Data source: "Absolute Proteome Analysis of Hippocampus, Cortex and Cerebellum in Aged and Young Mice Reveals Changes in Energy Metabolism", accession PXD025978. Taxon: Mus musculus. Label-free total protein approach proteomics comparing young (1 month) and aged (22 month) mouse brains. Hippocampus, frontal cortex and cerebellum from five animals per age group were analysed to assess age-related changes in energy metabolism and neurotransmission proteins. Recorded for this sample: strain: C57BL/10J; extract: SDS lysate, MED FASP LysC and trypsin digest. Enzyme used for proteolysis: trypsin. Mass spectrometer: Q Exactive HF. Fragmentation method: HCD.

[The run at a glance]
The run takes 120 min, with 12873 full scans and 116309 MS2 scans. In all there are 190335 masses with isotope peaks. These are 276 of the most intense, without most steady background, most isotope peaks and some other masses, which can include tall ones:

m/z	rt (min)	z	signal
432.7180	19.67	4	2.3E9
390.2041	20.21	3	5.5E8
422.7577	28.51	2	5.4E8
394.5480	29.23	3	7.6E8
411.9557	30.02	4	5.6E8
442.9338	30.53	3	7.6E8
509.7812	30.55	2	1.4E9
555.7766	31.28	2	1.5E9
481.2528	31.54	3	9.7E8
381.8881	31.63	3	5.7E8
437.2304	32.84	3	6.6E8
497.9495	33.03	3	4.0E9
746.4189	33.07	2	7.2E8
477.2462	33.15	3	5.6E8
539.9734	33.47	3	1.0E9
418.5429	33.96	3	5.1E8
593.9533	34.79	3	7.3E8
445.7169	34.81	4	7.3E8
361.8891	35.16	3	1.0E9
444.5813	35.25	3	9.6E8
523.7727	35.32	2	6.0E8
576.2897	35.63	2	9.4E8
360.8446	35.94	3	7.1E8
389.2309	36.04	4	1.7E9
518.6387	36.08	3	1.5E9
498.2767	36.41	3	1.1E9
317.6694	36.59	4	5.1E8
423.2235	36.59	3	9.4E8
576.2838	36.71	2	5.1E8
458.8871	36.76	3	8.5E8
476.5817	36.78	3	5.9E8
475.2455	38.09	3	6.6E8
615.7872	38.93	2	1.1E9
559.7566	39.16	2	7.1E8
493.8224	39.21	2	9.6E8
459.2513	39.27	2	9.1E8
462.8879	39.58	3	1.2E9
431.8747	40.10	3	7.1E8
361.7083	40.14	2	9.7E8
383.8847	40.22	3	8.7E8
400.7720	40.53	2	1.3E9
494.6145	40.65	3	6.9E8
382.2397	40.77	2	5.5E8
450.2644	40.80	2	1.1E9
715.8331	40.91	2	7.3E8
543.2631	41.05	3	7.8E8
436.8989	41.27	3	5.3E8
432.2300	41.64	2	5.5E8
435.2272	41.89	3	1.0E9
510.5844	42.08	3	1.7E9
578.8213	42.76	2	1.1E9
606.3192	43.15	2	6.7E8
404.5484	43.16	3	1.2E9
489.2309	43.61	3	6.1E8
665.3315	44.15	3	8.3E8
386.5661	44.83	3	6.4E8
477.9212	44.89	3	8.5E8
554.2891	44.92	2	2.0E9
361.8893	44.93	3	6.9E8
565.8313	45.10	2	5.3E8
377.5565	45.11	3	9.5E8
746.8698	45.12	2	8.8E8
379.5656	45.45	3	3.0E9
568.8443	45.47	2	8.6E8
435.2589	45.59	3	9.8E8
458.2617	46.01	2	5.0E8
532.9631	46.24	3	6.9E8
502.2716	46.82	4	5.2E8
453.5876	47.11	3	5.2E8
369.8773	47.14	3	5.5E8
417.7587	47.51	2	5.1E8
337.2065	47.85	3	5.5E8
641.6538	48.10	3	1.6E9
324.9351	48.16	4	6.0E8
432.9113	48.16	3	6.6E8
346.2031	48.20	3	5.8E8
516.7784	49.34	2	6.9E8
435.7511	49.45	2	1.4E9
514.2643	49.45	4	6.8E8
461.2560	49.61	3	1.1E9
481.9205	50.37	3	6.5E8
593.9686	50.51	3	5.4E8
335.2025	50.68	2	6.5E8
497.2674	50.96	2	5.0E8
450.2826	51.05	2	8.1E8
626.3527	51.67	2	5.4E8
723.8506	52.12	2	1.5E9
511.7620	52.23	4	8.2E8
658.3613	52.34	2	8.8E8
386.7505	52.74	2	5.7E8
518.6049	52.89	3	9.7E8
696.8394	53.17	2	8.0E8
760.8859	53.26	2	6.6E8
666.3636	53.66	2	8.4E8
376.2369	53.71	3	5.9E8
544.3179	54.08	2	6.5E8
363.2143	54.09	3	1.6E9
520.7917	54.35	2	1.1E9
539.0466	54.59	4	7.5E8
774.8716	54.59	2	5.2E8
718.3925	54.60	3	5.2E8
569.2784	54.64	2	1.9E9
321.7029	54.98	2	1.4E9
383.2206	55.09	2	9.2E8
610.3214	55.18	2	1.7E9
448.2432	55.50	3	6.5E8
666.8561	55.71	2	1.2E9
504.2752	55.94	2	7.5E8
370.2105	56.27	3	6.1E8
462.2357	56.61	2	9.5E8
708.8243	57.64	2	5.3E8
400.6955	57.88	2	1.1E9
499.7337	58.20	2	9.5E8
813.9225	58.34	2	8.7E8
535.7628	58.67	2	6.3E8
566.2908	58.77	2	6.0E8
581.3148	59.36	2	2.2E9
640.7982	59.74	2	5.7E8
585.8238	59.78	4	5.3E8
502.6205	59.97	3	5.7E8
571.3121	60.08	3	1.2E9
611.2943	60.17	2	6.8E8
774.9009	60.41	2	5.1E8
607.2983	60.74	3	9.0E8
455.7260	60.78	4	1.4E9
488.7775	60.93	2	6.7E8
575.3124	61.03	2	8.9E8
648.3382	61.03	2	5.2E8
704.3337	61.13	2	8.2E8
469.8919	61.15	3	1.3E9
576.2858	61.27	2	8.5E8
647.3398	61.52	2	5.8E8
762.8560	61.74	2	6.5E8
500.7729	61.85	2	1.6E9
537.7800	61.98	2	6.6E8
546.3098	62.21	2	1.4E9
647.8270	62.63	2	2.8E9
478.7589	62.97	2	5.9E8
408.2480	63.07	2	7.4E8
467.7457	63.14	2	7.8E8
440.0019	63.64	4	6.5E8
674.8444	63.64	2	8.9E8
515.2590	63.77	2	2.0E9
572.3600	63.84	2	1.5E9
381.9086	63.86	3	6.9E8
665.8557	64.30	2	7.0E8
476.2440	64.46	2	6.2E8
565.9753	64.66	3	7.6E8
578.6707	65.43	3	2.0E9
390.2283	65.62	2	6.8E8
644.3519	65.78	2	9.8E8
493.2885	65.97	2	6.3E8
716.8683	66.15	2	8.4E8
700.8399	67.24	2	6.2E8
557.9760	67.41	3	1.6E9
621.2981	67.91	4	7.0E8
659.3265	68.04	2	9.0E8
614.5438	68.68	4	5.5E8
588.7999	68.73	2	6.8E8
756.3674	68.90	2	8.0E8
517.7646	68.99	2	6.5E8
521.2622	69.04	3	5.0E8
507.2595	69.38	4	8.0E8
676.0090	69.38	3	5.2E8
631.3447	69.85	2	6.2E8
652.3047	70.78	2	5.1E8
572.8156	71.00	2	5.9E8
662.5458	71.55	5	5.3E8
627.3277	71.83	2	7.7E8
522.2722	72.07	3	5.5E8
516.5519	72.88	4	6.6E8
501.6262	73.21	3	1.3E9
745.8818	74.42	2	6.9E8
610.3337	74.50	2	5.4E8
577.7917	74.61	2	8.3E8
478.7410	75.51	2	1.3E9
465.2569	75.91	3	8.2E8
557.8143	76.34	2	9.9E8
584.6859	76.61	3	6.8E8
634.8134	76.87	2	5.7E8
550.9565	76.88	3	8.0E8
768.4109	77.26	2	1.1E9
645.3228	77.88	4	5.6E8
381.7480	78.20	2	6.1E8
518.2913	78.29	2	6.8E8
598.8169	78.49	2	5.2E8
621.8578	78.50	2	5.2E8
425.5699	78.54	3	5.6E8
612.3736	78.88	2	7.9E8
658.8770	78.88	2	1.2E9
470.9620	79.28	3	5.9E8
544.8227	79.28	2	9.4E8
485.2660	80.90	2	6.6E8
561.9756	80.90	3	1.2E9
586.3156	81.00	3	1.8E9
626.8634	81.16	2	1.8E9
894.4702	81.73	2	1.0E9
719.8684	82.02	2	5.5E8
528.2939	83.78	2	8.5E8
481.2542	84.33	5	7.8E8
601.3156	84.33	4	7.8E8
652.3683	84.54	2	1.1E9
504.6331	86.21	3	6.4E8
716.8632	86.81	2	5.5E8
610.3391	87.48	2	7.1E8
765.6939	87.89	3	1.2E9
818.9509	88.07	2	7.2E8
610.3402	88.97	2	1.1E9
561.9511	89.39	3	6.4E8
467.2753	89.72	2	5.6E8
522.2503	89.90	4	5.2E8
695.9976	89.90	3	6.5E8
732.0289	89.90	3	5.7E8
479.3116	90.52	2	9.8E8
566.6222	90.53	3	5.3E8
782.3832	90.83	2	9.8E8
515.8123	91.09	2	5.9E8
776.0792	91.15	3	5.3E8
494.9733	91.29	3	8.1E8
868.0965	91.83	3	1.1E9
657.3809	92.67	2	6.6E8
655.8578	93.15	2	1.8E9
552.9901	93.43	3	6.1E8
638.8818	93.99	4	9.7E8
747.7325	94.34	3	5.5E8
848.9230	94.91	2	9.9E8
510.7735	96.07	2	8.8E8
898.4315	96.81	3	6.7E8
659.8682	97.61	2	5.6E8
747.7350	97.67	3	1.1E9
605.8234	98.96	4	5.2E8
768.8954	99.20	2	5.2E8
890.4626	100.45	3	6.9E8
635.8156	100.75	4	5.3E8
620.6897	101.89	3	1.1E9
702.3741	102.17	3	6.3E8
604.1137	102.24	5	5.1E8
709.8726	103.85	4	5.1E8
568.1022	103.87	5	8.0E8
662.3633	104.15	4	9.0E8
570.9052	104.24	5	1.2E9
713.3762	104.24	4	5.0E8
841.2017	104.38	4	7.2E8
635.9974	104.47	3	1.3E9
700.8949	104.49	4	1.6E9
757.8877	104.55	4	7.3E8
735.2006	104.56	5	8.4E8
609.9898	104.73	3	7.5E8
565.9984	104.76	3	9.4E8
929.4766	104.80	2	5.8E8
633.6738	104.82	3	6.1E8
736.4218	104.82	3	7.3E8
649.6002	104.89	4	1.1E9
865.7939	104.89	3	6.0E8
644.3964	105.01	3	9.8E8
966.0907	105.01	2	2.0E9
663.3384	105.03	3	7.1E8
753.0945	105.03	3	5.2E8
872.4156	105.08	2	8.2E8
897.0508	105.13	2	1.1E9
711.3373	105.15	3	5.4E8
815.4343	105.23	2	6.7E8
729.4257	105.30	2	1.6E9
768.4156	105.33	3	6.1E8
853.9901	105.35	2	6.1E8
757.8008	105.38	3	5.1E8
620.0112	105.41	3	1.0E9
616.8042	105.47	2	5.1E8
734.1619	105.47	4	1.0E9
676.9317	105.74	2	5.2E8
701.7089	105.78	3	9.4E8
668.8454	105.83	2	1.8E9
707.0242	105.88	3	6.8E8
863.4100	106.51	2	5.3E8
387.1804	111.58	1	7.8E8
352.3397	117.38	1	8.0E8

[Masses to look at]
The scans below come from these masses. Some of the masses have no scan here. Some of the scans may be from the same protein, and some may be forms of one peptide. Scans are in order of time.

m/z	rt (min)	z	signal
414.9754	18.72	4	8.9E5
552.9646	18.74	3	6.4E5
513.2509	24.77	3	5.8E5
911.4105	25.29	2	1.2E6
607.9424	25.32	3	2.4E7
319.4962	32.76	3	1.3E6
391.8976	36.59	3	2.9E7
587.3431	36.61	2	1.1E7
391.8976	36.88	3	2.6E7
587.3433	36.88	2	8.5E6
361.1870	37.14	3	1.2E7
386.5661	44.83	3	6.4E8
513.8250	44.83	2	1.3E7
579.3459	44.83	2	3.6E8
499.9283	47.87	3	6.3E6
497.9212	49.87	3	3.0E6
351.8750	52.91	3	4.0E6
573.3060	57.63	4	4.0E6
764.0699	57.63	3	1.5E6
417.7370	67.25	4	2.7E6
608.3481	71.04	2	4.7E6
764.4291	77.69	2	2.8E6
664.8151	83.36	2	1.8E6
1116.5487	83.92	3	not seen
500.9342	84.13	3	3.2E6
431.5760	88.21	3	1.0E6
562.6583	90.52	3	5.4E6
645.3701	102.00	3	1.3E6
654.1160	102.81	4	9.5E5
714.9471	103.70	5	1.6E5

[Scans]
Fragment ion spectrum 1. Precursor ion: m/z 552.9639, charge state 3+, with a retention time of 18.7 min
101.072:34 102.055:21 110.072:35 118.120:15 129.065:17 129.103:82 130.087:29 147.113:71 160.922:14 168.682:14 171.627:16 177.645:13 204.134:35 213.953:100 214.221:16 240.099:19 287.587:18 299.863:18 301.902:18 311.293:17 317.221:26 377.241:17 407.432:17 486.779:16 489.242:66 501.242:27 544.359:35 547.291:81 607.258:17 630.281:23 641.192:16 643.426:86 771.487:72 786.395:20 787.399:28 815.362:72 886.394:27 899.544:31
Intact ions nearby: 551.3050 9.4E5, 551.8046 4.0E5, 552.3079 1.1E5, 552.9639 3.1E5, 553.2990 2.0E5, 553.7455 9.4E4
Sequence: SRQEEQGAQVQRLK
Conf.: 0.99
Protein: Calcium-binding and coiled-coil domain-containing protein 1 (Calcoco1, Q8CGU1)
Interpreted peaks: 643.426 y5+, 129.103 y1-H2O+, 547.291 precursor-NH3+++, 771.487 y6+, 815.362 b7+, 147.113 y1+, 544.359 y4+, 101.072 imm Q, 899.544 y8+, 130.087 y1-NH3+, 886.394 b8+, 501.242 b4+, 630.281 b5+, 102.055 imm E, 129.065 internal GA

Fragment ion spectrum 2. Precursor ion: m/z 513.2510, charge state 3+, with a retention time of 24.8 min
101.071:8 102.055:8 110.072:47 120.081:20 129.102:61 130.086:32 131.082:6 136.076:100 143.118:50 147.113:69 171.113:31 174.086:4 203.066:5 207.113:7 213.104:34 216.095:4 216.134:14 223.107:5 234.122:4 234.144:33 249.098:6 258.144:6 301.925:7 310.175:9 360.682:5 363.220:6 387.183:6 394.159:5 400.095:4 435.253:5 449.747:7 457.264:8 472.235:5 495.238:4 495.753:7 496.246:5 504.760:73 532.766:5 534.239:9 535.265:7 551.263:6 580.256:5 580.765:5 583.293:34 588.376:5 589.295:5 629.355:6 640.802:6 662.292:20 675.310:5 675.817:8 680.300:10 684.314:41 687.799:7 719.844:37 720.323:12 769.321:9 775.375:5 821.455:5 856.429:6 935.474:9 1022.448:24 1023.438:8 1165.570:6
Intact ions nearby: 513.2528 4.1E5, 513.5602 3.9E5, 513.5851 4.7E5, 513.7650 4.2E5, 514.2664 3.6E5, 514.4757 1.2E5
Sequence: VASDTEDTDRITSK
Conf.: 0.99
Protein: Arginine-glutamic acid dipeptide repeats protein (Rere, Q80TZ9)
Interpreted peaks: 147.113 y1+, 129.102 y1-H2O+, 143.118 a2+, 684.314 y12++, 719.844 y13++, 583.293 y10++, 234.144 y2+, 130.086 y1-NH3+, 171.113 b2+, 216.134 y2-H2O+, 935.474 y8+, 102.055 imm E, 687.799 b13-NH3++, 640.802 y11++, 1165.570 y10+, 258.144 b3+, 532.766 y9++, 675.310 y12-H2O++

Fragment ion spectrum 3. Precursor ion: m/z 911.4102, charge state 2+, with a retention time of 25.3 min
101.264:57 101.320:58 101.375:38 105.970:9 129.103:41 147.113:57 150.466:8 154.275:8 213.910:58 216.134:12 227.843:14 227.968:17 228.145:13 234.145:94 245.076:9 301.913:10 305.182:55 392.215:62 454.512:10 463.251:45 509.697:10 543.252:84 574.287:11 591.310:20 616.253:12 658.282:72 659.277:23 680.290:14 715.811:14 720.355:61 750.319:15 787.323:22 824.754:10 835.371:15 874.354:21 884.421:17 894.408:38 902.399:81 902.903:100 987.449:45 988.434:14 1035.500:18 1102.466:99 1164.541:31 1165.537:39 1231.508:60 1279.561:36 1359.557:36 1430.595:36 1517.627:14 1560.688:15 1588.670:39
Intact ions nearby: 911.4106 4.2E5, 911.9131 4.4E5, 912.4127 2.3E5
Sequence: AREADDESLDEQASASK
Conf.: 0.99
Protein: Cdc42 effector protein 4 (Cdc42ep4, Q9JM96)
Interpreted peaks: 902.903 precursor-NH3++, 1102.466 b10+, 234.145 y2+, 543.252 b5+, 902.399 precursor-H2O++, 658.282 b6+, 392.215 y4+, 720.355 y7+, 1231.508 b11+, 147.113 y1+, 305.182 y3+, 987.449 b9+, 463.251 y5+, 129.103 y1-H2O+, 1165.537 y11+ isotope, 1588.670 b15+, 1279.561 y12+, 1430.595 b13+, 1359.557 b12+, 1164.541 y11+, 787.323 b7+, 874.354 b8+, 591.310 y6+, 1035.500 y10+, 835.371 y8+, 750.319 b14-H2O++, 1560.688 a15+, 1517.627 b14+, 715.811 b13++, 680.290 b12++, 228.145 b2+, 616.253 b11++, 216.134 y2-H2O+, 574.287 y6-NH3+, 245.076 internal DE

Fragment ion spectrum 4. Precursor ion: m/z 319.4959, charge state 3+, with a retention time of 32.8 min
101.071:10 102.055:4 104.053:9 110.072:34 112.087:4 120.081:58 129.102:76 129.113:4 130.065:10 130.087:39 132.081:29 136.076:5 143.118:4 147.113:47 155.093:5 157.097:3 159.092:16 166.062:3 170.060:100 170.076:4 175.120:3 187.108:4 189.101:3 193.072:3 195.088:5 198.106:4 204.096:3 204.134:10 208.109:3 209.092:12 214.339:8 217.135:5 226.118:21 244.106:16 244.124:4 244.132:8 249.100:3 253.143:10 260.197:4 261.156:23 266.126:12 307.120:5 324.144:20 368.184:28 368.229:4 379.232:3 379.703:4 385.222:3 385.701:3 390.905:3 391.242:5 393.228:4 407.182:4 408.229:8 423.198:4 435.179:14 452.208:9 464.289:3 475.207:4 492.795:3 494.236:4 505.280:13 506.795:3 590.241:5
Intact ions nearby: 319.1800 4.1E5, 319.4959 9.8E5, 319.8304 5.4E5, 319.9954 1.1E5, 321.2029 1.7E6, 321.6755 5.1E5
Sequence: WHQPFNK
Conf.: 0.99
Protein: Leukocyte elastase inhibitor (Serpinb9, O08797)
Interpreted peaks: 129.102 y1-H2O+, 120.081 imm F, 147.113 y1+, 130.087 y1-NH3+, 110.072 imm H, 261.156 y2+, 226.118 internal QP, 324.144 b2+, 159.092 imm W, 435.179 b3-NH3+, 505.280 y4+, 266.126 b4-H2O++, 101.071 imm Q, 253.143 y4++, 452.208 b3+, 244.132 y2-NH3+, 408.229 y3+, 385.701 y6++

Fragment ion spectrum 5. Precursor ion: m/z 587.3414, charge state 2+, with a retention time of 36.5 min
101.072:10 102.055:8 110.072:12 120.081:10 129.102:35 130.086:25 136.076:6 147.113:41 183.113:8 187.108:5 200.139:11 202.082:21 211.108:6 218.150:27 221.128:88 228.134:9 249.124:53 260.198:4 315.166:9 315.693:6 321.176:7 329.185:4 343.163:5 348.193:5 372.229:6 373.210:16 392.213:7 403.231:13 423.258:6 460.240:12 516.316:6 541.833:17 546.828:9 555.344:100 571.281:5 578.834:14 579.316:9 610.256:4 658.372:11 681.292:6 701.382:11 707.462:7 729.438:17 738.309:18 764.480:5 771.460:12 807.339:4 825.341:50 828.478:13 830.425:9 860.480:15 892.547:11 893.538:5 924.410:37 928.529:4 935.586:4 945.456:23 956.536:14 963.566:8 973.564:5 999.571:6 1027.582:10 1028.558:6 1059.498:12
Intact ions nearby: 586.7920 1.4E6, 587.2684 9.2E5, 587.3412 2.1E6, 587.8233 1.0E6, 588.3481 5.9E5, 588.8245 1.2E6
Sequence: M(+15.99)LRQILGQAK
Conf.: 0.99
Protein: Cytochrome c oxidase subunit NDUFA4 (Ndufa4, Q62425)
Interpreted peaks: 555.344 precursor-CH4SO++, 147.113 y1+, 129.102 y1-H2O+, 218.150 y2+, 130.086 y1-NH3+, 578.834 precursor-NH3++, 956.536 b8+, 403.231 y4+, 828.478 b7+, 771.460 b6+, 200.139 y2-H2O+, 658.372 b5+, 101.072 imm Q, 1027.582 b9+, 707.462 b6-CH4SO+, 321.176 b5-NH3++, 516.316 y5+, 764.480 b7-CH4SO+, 329.185 y3-NH3+
Another precursor seems to contribute: TFVSGACDASSK [z=2] - 249.124 b2+, 348.193 b3+, 392.213 y4+, 610.256 y6+, 681.292 y7+, 738.309 y8+, 825.341 y9+, 924.410 y10+

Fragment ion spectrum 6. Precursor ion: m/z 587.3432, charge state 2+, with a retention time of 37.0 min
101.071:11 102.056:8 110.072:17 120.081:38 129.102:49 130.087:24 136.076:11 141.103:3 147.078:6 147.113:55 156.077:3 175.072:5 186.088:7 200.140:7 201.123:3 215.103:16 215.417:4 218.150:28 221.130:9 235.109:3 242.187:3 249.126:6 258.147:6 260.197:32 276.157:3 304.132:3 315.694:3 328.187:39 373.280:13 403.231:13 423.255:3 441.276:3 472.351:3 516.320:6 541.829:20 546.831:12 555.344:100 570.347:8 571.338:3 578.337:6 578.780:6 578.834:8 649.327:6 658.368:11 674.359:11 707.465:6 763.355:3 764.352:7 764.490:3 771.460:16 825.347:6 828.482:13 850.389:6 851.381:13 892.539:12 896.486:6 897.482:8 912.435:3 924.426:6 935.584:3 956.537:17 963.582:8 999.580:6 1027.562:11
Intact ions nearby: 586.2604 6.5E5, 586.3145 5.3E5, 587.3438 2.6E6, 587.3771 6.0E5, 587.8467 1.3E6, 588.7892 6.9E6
The same precursor as scan 5. Recurring here: that scan's b6+, b7+, b8+, b9+, y1+, y2+, y4+ and y5+.
Sequence: M(+15.99)LRQILGQAK
Conf.: 0.99
Protein: Cytochrome c oxidase subunit NDUFA4 (Ndufa4, Q62425)
Interpreted peaks: 555.344 precursor-CH4SO++, 147.113 y1+, 129.102 y1-H2O+, 218.150 y2+, 130.087 y1-NH3+, 956.537 b8+, 771.460 b6+, 828.482 b7+, 403.231 y4+, 892.539 b8-CH4SO+, 658.368 b5+, 1027.562 b9+, 101.071 imm Q, 963.582 b9-CH4SO+, 578.834 precursor-NH3++, 200.140 y2-H2O+, 999.580 a9+, 578.337 precursor-H2O++, 516.320 y5+, 201.123 y2-NH3+

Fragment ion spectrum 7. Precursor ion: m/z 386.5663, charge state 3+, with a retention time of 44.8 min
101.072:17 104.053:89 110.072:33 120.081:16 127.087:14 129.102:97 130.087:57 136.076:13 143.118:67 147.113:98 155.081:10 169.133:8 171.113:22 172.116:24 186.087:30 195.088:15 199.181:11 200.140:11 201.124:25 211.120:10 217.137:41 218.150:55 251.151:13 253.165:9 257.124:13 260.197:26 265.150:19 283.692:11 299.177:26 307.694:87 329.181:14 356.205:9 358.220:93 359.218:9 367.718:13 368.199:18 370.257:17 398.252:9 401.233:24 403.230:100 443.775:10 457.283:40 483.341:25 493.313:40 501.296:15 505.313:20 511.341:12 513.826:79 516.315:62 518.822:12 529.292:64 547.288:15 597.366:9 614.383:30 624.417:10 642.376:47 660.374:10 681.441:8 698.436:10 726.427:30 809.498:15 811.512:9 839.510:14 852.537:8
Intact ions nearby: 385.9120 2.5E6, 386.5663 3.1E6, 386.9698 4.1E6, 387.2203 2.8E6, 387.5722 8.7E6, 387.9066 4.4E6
Against scan 5, the neutral mass is about 15.99 Da lighter. The peaks in common include that scan's y1+, y2+, y4+ and y5+. Moved by the same mass: that scan's b5+ to 642.376.
Sequence: MLRQILGQAK
Conf.: 0.99
Protein: Cytochrome c oxidase subunit NDUFA4 (Ndufa4, Q62425)
Interpreted peaks: 403.230 y4+, 147.113 y1+, 129.102 y1-H2O+, 104.053 imm M, 513.826 y9++, 143.118 internal LG-CO, 529.292 b4+, 516.315 y5+, 130.087 y1-NH3+, 218.150 y2+, 642.376 b5+, 217.137 a2+, 457.283 y8++, 614.383 a5+, 186.087 internal GQ, 401.233 b3+, 171.113 internal LG, 505.313 y9-NH3++, 265.150 b4++, 101.072 imm Q, 501.296 a4+, 329.181 y3-NH3+, 257.124 internal GQA, 200.140 y2-H2O+, 398.252 internal LRQ

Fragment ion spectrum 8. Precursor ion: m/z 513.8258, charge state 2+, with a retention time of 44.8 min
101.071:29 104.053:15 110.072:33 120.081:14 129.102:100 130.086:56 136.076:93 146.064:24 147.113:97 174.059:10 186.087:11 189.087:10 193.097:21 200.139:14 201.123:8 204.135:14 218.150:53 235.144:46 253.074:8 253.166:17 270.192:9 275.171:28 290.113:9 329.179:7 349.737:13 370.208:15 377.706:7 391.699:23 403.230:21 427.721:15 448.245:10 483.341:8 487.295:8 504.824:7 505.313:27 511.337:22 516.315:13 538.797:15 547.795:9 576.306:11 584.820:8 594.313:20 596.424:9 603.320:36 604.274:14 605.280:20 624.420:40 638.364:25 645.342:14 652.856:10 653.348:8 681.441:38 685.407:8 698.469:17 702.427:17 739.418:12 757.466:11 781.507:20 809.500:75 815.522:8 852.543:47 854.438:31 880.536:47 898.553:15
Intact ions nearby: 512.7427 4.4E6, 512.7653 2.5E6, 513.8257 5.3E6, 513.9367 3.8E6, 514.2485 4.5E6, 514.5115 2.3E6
Relative to scan 7, the neutral mass is about 131.04 Da lighter. The peaks in common include that scan's y1+, y2+, y4+ and y5+. Moved by the same mass: that scan's b3+ to 270.192 (b2+ here), b5+ to 511.337 (b4+ here).
Sequence: LRQILGQAK
Conf.: 0.99
Protein: Cytochrome c oxidase subunit NDUFA4 (Ndufa4, Q62425)
Interpreted peaks: 129.102 y1-H2O+, 147.113 y1+, 809.500 b7+, 130.086 y1-NH3+, 218.150 y2+, 852.543 a8+, 880.536 b8+, 624.420 b5+, 681.441 b6+, 101.071 imm Q, 505.313 precursor-NH3++, 511.337 b4+, 403.230 y4+, 781.507 a7+, 253.166 b2-NH3+, 370.208 internal LGQA, 200.139 y2-H2O+, 516.315 y5+, 596.424 a5+, 270.192 b2+, 483.341 a4+, 201.123 y2-NH3+, 504.824 precursor-H2O++, 329.179 y3-NH3+

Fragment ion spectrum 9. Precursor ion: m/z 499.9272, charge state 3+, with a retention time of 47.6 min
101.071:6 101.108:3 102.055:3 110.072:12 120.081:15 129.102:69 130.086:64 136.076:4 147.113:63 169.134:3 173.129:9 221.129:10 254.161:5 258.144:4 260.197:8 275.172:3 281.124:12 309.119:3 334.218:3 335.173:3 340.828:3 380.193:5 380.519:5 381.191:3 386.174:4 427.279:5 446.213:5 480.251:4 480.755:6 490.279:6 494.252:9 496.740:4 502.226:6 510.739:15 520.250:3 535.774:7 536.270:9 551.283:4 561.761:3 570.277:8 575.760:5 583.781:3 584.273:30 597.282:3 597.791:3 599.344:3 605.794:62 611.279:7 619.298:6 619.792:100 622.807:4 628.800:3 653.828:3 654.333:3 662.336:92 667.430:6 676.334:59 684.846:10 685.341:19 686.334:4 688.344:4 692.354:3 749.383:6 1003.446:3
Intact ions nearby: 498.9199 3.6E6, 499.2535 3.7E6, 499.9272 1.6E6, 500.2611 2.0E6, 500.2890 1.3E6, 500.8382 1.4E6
Sequence: no peptide assigned

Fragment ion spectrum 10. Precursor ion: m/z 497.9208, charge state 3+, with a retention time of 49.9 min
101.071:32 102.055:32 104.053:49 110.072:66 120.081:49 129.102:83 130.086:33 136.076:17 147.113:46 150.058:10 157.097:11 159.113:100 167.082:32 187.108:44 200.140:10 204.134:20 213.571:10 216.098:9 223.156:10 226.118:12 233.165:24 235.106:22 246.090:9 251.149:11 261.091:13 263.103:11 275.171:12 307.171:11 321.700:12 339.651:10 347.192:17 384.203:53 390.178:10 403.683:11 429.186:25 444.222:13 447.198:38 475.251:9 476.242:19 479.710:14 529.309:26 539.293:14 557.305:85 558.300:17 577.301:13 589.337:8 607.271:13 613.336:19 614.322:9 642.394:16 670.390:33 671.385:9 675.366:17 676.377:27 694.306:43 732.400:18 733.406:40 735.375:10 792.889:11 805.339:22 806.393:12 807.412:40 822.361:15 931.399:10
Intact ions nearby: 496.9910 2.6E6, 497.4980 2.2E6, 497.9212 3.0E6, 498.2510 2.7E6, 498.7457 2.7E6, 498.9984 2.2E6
Sequence: ERTGLLQSMEAEK
Conf.: 0.99
Protein: Calcium-binding and coiled-coil domain-containing protein 1 (Calcoco1, Q8CGU1)
Interpreted peaks: 557.305 b5+, 129.102 y1-H2O+, 104.053 imm M, 147.113 y1+, 694.306 y6+, 130.086 y1-NH3+, 670.390 b6+, 101.071 imm Q, 102.055 a1+, 529.309 a5+, 805.339 y7-NH3+, 476.242 y4+, 347.192 y3+, 642.394 a6+, 822.361 y7+, 539.293 b5-H2O+, 444.222 b4+, 607.271 y5+

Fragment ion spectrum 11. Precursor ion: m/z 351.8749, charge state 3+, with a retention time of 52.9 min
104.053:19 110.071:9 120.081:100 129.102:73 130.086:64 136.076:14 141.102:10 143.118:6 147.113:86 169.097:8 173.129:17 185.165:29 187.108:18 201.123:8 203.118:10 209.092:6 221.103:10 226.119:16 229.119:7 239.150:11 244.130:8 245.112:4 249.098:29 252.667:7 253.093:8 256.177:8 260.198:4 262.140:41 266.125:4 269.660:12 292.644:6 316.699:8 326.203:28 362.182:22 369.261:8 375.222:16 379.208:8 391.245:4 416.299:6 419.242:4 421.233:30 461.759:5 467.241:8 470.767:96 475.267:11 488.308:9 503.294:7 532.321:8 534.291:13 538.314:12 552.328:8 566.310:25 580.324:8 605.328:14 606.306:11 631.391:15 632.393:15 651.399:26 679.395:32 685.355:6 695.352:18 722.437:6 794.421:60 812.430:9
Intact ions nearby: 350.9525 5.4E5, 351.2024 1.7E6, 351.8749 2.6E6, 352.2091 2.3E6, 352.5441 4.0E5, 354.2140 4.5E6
Sequence: LVRYFLDK
Conf.: 0.99
Protein: Branched-chain alpha-ketoacid dehydrogenase kinase (Bckdk, O55028)
Interpreted peaks: 120.081 imm F, 470.767 y7++, 147.113 y1+, 129.102 y1-H2O+, 130.086 y1-NH3+, 262.140 y2+, 679.395 b5+, 421.233 y6++, 185.165 a2+, 651.399 a5+, 566.310 internal VRYF, 375.222 y3+, 136.076 imm Y, 244.130 y2-H2O+, 580.324 internal RYFL, 369.261 b3+, 532.321 b4+, 256.177 internal VR, 467.241 internal RYF, 201.123 internal LD-CO, 229.119 internal LD, 685.355 y5+, 461.759 y7-H2O++, 245.112 y2-NH3+, 419.242 internal VRY

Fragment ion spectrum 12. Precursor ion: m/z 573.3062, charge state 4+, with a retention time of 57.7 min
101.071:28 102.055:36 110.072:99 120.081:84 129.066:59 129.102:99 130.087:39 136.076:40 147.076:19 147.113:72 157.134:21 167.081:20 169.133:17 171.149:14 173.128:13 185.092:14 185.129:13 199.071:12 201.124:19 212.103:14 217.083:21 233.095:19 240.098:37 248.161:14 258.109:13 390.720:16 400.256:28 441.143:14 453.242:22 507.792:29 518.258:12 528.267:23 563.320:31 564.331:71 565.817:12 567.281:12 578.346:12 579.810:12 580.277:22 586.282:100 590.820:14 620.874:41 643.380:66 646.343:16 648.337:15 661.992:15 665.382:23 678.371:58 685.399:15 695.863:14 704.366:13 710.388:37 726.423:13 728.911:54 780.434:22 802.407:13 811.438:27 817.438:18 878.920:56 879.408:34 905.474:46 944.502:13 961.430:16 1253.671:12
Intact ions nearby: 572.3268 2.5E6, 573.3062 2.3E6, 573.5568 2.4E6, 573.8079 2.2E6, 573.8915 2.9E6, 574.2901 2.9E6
Sequence: EQPVRGPAFQSDVVHPASLQK
Conf.: 0.90
Protein: Autophagy-related protein 2 homolog B (Atg2b, Q80XK6)
Interpreted peaks: 110.072 imm H, 129.102 y1-H2O+, 120.081 imm F, 147.113 y1+, 643.380 y6+, 678.371 y19+++, 130.087 y1-NH3+, 240.098 b2-H2O+, 102.055 a1+, 101.071 imm Q, 780.434 y7+, 817.438 b8-H2O+, 646.343 y12-NH3++, 390.720 y7++, 590.820 y11++, 258.109 b2+
Another precursor seems to contribute: HSGRQLTLQHHMGSADLNATFYGPVK [z=5] - 400.256 y4+, 563.320 y5+, 710.388 y6+, 811.438 y7+

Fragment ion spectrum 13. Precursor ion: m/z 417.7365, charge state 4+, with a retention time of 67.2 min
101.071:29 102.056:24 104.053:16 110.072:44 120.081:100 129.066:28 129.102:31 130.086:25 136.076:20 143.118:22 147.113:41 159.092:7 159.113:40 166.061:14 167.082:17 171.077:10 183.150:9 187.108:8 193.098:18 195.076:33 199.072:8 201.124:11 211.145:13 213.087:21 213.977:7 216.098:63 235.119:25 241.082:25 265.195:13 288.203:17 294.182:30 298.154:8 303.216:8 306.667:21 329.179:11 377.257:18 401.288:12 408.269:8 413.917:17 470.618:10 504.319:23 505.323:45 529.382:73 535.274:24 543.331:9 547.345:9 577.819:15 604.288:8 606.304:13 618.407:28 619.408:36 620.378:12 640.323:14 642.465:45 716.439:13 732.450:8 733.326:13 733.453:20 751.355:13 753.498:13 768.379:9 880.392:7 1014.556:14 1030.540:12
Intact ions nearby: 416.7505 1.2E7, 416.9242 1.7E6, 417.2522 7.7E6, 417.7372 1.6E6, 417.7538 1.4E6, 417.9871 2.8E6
Sequence: EEGIHQGFQLLLRK
Conf.: 0.90
Protein: Leukocyte elastase inhibitor (Serpinb9, O08797)
Interpreted peaks: 120.081 imm F, 529.382 y4+, 642.465 y5+, 110.072 imm H, 147.113 y1+, 129.102 y1-H2O+, 101.071 imm Q, 241.082 b2-H2O+, 130.086 y1-NH3+, 102.056 a1+, 377.257 y6-NH3++, 413.917 y10+++, 733.326 b7-H2O+, 265.195 y4++, 753.498 y6-NH3+, 470.618 y12+++, 543.331 y9-NH3++, 303.216 y2+, 880.392 b8-H2O+

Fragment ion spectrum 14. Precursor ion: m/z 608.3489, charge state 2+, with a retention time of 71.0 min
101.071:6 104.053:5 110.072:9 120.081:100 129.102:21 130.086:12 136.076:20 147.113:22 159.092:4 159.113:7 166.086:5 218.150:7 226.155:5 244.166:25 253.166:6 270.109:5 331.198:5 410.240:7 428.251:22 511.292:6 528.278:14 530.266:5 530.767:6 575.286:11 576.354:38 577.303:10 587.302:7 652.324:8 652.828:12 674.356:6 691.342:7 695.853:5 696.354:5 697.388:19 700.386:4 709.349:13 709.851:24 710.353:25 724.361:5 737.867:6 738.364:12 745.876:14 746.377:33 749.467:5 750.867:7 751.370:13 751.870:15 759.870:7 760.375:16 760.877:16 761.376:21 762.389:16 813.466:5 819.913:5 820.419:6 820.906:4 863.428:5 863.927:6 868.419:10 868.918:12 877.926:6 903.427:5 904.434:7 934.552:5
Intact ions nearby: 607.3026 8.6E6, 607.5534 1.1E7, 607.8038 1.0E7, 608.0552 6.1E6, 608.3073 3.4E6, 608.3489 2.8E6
Compared with scan 6, this peptide measures about 42.01 Da heavier. Shared peaks include that scan's y1+ and y2+. Shifted by that mass: that scan's b5+ to 700.386, b6+ to 813.466.
Sequence: (+42.01)-M(+15.99)LRQILGQAK
Conf.: 0.90
Protein: Cytochrome c oxidase subunit NDUFA4 (Ndufa4, Q62425)
Interpreted peaks: 147.113 y1+, 129.102 y1-H2O+, 130.086 y1-NH3+, 218.150 y2+, 587.302 b4+, 101.071 imm Q, 813.466 b6+, 104.053 imm M, 934.552 b8-CH4SO+, 749.467 b6-CH4SO+, 700.386 b5+

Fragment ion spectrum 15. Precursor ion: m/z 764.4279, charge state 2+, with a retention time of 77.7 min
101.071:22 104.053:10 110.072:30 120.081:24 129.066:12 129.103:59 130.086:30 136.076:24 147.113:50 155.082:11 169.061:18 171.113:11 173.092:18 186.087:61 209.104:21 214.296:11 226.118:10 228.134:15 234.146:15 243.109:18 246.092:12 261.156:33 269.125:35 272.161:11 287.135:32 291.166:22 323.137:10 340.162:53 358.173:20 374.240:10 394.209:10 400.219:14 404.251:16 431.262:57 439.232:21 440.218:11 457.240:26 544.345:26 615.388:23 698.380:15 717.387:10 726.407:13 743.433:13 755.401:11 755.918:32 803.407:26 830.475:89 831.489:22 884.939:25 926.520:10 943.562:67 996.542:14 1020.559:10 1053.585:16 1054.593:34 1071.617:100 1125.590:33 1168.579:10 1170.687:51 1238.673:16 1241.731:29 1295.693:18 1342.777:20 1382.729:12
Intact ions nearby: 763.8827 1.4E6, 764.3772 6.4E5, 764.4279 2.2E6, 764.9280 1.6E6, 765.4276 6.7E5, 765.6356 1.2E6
Sequence: GQTAVQISQALGLNK
Conf.: 0.99
Protein: Leukocyte elastase inhibitor (Serpinb9, O08797)
Interpreted peaks: 1071.617 y10+, 830.475 y8+, 943.562 y9+, 186.087 b2+, 129.103 y1-H2O+, 431.262 y4+, 340.162 b4-H2O+, 1170.687 y11+, 147.113 y1+, 269.125 b3-H2O+, 1054.593 y10-NH3+, 261.156 y2+, 755.918 precursor-NH3++, 287.135 b3+, 130.086 y1-NH3+, 1241.731 y12+, 544.345 y5+, 457.240 b5+, 615.388 y6+, 101.071 imm Q, 439.232 b5-H2O+, 1342.777 y13+, 358.173 b4+, 169.061 b2-NH3+, 173.092 internal TA, 228.134 internal VQ, 698.380 b7+, 400.219 internal QTAV, 272.161 internal TAV, 440.218 b5-NH3+, 155.082 internal TA-H2O, 171.113 internal AV, 374.240 y3+

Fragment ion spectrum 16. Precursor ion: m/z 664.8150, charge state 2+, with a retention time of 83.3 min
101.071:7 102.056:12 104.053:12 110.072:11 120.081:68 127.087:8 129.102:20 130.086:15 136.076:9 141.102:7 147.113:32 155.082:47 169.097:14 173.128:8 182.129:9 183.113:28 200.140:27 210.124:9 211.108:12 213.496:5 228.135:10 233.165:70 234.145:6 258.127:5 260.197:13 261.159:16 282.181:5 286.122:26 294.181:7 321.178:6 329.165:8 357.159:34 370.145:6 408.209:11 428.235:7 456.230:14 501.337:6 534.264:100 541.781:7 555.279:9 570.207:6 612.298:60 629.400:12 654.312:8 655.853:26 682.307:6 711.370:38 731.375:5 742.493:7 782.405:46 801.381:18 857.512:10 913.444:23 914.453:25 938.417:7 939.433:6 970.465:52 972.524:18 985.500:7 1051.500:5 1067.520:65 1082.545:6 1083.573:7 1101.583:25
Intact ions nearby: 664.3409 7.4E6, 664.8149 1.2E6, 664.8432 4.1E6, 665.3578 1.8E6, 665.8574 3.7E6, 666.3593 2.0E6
Sequence: MDPAIFSTGDFK
Conf.: 0.99
Protein: Autophagy-related protein 2 homolog B (Atg2b, Q80XK6)
Interpreted peaks: 120.081 imm F, 147.113 y1+, 914.453 y8+, 129.102 y1-H2O+, 801.381 y7+, 130.086 y1-NH3+, 104.053 imm M, 654.312 y6+, 294.181 y2+, 985.500 y9+, 541.781 y10++, 1082.545 y10+

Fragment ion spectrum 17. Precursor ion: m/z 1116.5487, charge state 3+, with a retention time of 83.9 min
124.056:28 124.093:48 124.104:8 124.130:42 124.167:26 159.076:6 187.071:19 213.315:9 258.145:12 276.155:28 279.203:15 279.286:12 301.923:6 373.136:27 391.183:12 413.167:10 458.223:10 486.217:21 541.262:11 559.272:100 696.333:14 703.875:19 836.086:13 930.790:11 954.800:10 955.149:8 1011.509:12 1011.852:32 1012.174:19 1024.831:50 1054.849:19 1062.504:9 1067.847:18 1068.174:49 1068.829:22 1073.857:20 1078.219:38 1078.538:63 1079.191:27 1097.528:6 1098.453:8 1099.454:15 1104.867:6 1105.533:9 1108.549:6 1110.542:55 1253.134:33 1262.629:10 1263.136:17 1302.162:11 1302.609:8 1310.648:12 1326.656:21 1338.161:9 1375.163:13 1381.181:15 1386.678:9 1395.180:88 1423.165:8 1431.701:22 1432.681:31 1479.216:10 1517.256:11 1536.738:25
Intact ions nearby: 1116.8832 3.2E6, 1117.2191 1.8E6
Sequence: DAEGILEDLQSYRGAGHEIREAIQHPADEK
Conf.: 0.90
Protein: CYFIP-related Rac1 interactor B (Cyrib, Q921M7)
Interpreted peaks: 559.272 y5+, 1395.180 b25++, 1110.542 precursor-H2O+++, 1253.134 y22++, 1011.852 y27+++ isotope, 276.155 y2+, 373.136 b4+, 1536.738 b28++, 1431.701 y25++, 1326.656 b24++, 486.217 b5+, 187.071 b2+, 703.875 y12++, 1263.136 b23++ isotope, 696.333 y6+, 1375.163 y24++, 1011.509 y27+++, 391.183 y3+, 258.145 y2-H2O+, 1310.648 y23++, 541.262 y5-H2O+, 1479.216 b27++, 413.167 internal PADE, 1262.629 b23++, 458.223 a5+, 1386.678 b25-NH3++, 1097.528 b20-NH3++, 159.076 a2+

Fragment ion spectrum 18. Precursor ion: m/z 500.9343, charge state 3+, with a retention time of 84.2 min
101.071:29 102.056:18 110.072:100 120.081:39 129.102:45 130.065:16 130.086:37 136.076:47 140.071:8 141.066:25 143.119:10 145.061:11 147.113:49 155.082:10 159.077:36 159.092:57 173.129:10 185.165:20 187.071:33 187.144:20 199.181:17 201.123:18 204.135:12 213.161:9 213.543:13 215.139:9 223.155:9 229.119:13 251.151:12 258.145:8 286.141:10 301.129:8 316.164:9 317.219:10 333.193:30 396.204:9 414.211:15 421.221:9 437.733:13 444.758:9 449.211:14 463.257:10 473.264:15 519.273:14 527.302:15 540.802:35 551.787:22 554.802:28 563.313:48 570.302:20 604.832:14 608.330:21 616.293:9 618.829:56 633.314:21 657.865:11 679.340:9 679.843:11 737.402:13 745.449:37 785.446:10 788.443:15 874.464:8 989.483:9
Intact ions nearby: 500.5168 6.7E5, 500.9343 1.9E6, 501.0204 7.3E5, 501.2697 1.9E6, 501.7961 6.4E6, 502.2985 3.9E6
Sequence: GEVLLDHYIAGWK
Conf.: 0.99
Protein: Ceramide-1-phosphate transfer protein (Cptp, Q8BS40)
Interpreted peaks: 110.072 imm H, 159.092 imm W, 147.113 y1+, 136.076 imm Y, 129.102 y1-H2O+, 130.086 y1-NH3+, 159.077 a2+, 187.071 b2+, 333.193 y2+, 551.787 y9++, 608.330 y10++, 102.056 imm E, 414.211 internal HYI, 437.733 y7++, 737.402 y6+, 657.865 y11++, 286.141 b3+, 989.483 y8+, 316.164 y2-NH3+, 258.145 a3+, 874.464 y7+

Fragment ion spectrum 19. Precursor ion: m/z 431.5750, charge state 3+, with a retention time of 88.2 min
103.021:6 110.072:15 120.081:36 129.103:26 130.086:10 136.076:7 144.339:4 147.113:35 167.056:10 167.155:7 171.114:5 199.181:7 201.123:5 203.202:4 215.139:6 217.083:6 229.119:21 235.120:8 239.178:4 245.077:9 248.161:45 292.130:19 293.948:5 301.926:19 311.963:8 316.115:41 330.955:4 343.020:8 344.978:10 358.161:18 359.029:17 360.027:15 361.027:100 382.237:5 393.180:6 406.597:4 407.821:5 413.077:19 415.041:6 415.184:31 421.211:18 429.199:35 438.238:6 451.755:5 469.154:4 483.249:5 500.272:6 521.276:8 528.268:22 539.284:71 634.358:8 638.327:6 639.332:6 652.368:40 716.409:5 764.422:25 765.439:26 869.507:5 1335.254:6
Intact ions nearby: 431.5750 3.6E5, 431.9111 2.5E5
Sequence: unidentified

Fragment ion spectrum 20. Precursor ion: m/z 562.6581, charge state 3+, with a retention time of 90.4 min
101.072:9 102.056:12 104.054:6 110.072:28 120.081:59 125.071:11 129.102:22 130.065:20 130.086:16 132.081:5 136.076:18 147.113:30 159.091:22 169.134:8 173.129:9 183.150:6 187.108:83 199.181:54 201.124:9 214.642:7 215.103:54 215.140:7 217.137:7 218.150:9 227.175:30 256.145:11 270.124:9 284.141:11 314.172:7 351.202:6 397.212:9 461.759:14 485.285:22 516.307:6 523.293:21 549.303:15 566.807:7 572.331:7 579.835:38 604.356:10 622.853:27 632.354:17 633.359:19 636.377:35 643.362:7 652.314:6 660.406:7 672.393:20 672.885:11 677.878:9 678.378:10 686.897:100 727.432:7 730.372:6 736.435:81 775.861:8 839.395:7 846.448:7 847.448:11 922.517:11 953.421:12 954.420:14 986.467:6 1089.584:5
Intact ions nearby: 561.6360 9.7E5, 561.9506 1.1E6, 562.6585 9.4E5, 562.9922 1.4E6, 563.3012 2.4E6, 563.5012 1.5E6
Sequence: DVVTLLAEGLRESRK
Conf.: 0.90
Protein: Branched-chain alpha-ketoacid dehydrogenase kinase (Bckdk, O55028)
Interpreted peaks: 686.897 y12++, 187.108 a2+, 736.435 y13++, 199.181 internal LL-CO, 215.103 b2+, 579.835 y10++, 636.377 y11++, 147.113 y1+, 227.175 internal LL, 129.102 y1-H2O+, 523.293 y9++, 130.086 y1-NH3+, 102.056 imm E, 201.124 internal VT, 173.129 internal VT-CO, 397.212 b4-H2O+, 314.172 b3+, 727.432 y13-H2O++, 215.140 internal TL

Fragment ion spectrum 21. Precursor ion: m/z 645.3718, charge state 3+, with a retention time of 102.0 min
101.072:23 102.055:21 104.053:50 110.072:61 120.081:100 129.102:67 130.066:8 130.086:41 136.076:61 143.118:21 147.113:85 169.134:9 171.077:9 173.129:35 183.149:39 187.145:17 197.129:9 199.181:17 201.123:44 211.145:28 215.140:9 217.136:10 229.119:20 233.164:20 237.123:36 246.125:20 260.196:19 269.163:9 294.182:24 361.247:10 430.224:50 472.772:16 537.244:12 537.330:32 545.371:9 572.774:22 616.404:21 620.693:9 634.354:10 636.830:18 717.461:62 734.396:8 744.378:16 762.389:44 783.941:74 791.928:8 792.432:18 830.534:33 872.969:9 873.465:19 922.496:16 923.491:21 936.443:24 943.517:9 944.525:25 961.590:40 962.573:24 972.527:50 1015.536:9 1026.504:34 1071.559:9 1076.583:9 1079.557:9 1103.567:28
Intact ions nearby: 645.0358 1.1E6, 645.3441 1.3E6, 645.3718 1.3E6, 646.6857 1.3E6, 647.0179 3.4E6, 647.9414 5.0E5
Sequence: LNRAGYSPIMLTALATLK with an M+1 precursor
Conf.: 0.99
Protein: KN motif and ankyrin repeat domain-containing protein 2 (Kank2, Q8BX02)
Interpreted peaks: 147.113 y1+, 129.102 y1-H2O+, 136.076 imm Y, 972.527 b9+, 430.224 b8++, 104.053 imm M, 762.389 b7+, 130.086 y1-NH3+, 830.534 y8+, 1103.567 b10+, 616.404 y6+, 260.196 y2+, 472.772 y9-NH3++, 744.378 b7-H2O+, 361.247 y3+, 545.371 y5+, 734.396 a7+

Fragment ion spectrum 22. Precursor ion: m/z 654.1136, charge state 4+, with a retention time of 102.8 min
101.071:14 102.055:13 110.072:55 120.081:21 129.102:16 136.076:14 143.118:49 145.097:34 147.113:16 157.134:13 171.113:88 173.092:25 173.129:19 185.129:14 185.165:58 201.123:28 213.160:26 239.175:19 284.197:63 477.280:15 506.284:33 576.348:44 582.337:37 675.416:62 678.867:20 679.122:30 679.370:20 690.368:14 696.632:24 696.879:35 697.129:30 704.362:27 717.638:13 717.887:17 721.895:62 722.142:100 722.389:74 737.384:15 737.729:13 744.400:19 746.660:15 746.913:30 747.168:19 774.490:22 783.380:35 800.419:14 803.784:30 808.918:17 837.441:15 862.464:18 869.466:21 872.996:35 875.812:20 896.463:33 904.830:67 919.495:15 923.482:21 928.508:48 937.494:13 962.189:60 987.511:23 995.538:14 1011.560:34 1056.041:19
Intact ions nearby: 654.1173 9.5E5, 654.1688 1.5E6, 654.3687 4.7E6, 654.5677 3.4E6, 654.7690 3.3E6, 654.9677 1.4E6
Sequence: EGPSSIVQAPPVLEVVPPLGRQESK
Conf.: 0.60
Protein: Cdc42 effector protein 4 (Cdc42ep4, Q9JM96), if the peptide is right
Interpreted peaks: 582.337 y16+++, 872.996 y16++, 1011.560 y9+, 506.284 y9++, 704.362 y6+, 173.092 y3-H2O++, 147.113 y1+, 129.102 y1-H2O+, 800.419 y7-NH3+, 101.071 imm Q, 102.055 a1+

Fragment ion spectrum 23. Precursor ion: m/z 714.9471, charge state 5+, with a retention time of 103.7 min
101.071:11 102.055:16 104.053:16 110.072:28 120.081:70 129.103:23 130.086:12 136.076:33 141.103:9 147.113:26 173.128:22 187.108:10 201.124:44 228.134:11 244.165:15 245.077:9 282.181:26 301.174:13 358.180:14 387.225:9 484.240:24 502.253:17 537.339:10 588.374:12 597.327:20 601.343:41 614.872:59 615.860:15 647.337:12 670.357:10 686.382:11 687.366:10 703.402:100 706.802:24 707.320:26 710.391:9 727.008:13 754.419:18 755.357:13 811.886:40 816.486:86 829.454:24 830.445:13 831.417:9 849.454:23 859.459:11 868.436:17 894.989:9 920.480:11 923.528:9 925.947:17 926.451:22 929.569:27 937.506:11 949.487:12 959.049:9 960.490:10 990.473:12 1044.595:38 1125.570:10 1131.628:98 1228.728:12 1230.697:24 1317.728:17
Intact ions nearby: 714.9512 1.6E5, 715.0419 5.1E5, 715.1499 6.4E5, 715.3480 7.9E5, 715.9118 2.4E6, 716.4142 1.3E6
Sequence: SPHRN(+0.98)GATGPHSPDPLLDEQAFGDLMDLPIM(+15.99)PK
Conf.: 0.60
Alternatives: SPHRN(+0.98)GATGPHSPDPLLDEQAFGDLMDLP(+15.99)IMPK 0.15
Localization is not certain.
Protein: Cdc42 effector protein 4 (Cdc42ep4, Q9JM96), if the peptide is right
Interpreted peaks under the best match: 120.081 imm F, 601.343 y5+, 811.886 b16++, 110.072 imm H, 147.113 y1+, 829.454 y7+, 129.103 y1-H2O+, 926.451 b18++ isotope, 925.947 b18++, 868.436 b17++, 104.053 imm M, 102.055 imm E, 244.165 y2+, 358.180 internal PIM(+15.99), 727.008 b21+++, 301.174 y5++, 755.357 b15++, 130.086 y1-NH3+, 990.473 b19++, 101.071 imm Q, 960.490 y8+, 537.339 y5-CH4SO+

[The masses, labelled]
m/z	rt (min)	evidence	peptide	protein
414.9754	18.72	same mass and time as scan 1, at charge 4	SRQEEQGAQVQRLK	Calcoco1
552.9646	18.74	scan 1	SRQEEQGAQVQRLK	Calcoco1
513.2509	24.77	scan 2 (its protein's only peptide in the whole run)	VASDTEDTDRITSK	Rere (rests on one peptide)
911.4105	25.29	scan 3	AREADDESLDEQASASK	Cdc42ep4
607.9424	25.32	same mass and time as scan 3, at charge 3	AREADDESLDEQASASK	Cdc42ep4
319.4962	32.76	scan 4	WHQPFNK	Serpinb9
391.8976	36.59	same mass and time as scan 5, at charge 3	M(+15.99)LRQILGQAK	Ndufa4
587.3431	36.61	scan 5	M(+15.99)LRQILGQAK	Ndufa4
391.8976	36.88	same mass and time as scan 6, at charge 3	M(+15.99)LRQILGQAK	Ndufa4
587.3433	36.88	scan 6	M(+15.99)LRQILGQAK	Ndufa4
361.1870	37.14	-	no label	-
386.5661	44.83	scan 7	MLRQILGQAK	Ndufa4
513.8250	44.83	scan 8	LRQILGQAK	Ndufa4
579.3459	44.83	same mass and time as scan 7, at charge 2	MLRQILGQAK	Ndufa4
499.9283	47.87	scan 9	no label	-
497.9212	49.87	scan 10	ERTGLLQSMEAEK	Calcoco1
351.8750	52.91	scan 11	LVRYFLDK	Bckdk
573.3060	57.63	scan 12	EQPVRGPAFQSDVVHPASLQK	Atg2b
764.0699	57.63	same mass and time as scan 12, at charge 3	EQPVRGPAFQSDVVHPASLQK	Atg2b
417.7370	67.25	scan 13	EEGIHQGFQLLLRK	Serpinb9
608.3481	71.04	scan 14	(+42.01)-M(+15.99)LRQILGQAK	Ndufa4
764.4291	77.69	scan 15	GQTAVQISQALGLNK	Serpinb9
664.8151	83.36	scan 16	MDPAIFSTGDFK	Atg2b
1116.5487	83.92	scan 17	DAEGILEDLQSYRGAGHEIREAIQHPADEK	Cyrib
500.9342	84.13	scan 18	GEVLLDHYIAGWK	Cptp
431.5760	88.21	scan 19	no label	-
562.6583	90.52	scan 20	DVVTLLAEGLRESRK	Bckdk
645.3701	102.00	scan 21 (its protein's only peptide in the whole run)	LNRAGYSPIMLTALATLK with an M+1 precursor	Kank2 (rests on one peptide)
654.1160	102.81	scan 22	EGPSSIVQAPPVLEVVPPLGRQESK (uncertain)	Cdc42ep4, if the peptide is right
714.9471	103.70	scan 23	SPHRN(+0.98)GATGPHSPDPLLDEQAFGDLMDLPIM(+15.99)PK (uncertain)	Cdc42ep4, if the peptide is right

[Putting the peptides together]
- Scans 1 and 10: 2 peptides of Calcium-binding and coiled-coil domain-containing protein 1 (Calcoco1, Q8CGU1). These scans cover residues 305-318 and 411-423 of its 691 residues.
- Scans 4, 13 and 15: 3 peptides of Leukocyte elastase inhibitor (Serpinb9, O08797). These scans cover residues 48-76 and 171-177 of its 374 residues.
- Scans 5, 6, 7, 8 and 14: 2 peptides of Cytochrome c oxidase subunit NDUFA4 (Ndufa4, Q62425). These scans cover residues 1-10 of its 82 residues.
- Scans 11 and 20: 2 peptides of Branched-chain alpha-ketoacid dehydrogenase kinase (Bckdk, O55028). These scans cover residues 164-178 and 185-192 of its 412 residues.
- Scans 12 and 16: 2 peptides of Autophagy-related protein 2 homolog B (Atg2b, Q80XK6). These scans cover residues 467-487 and 549-560 of its 2075 residues.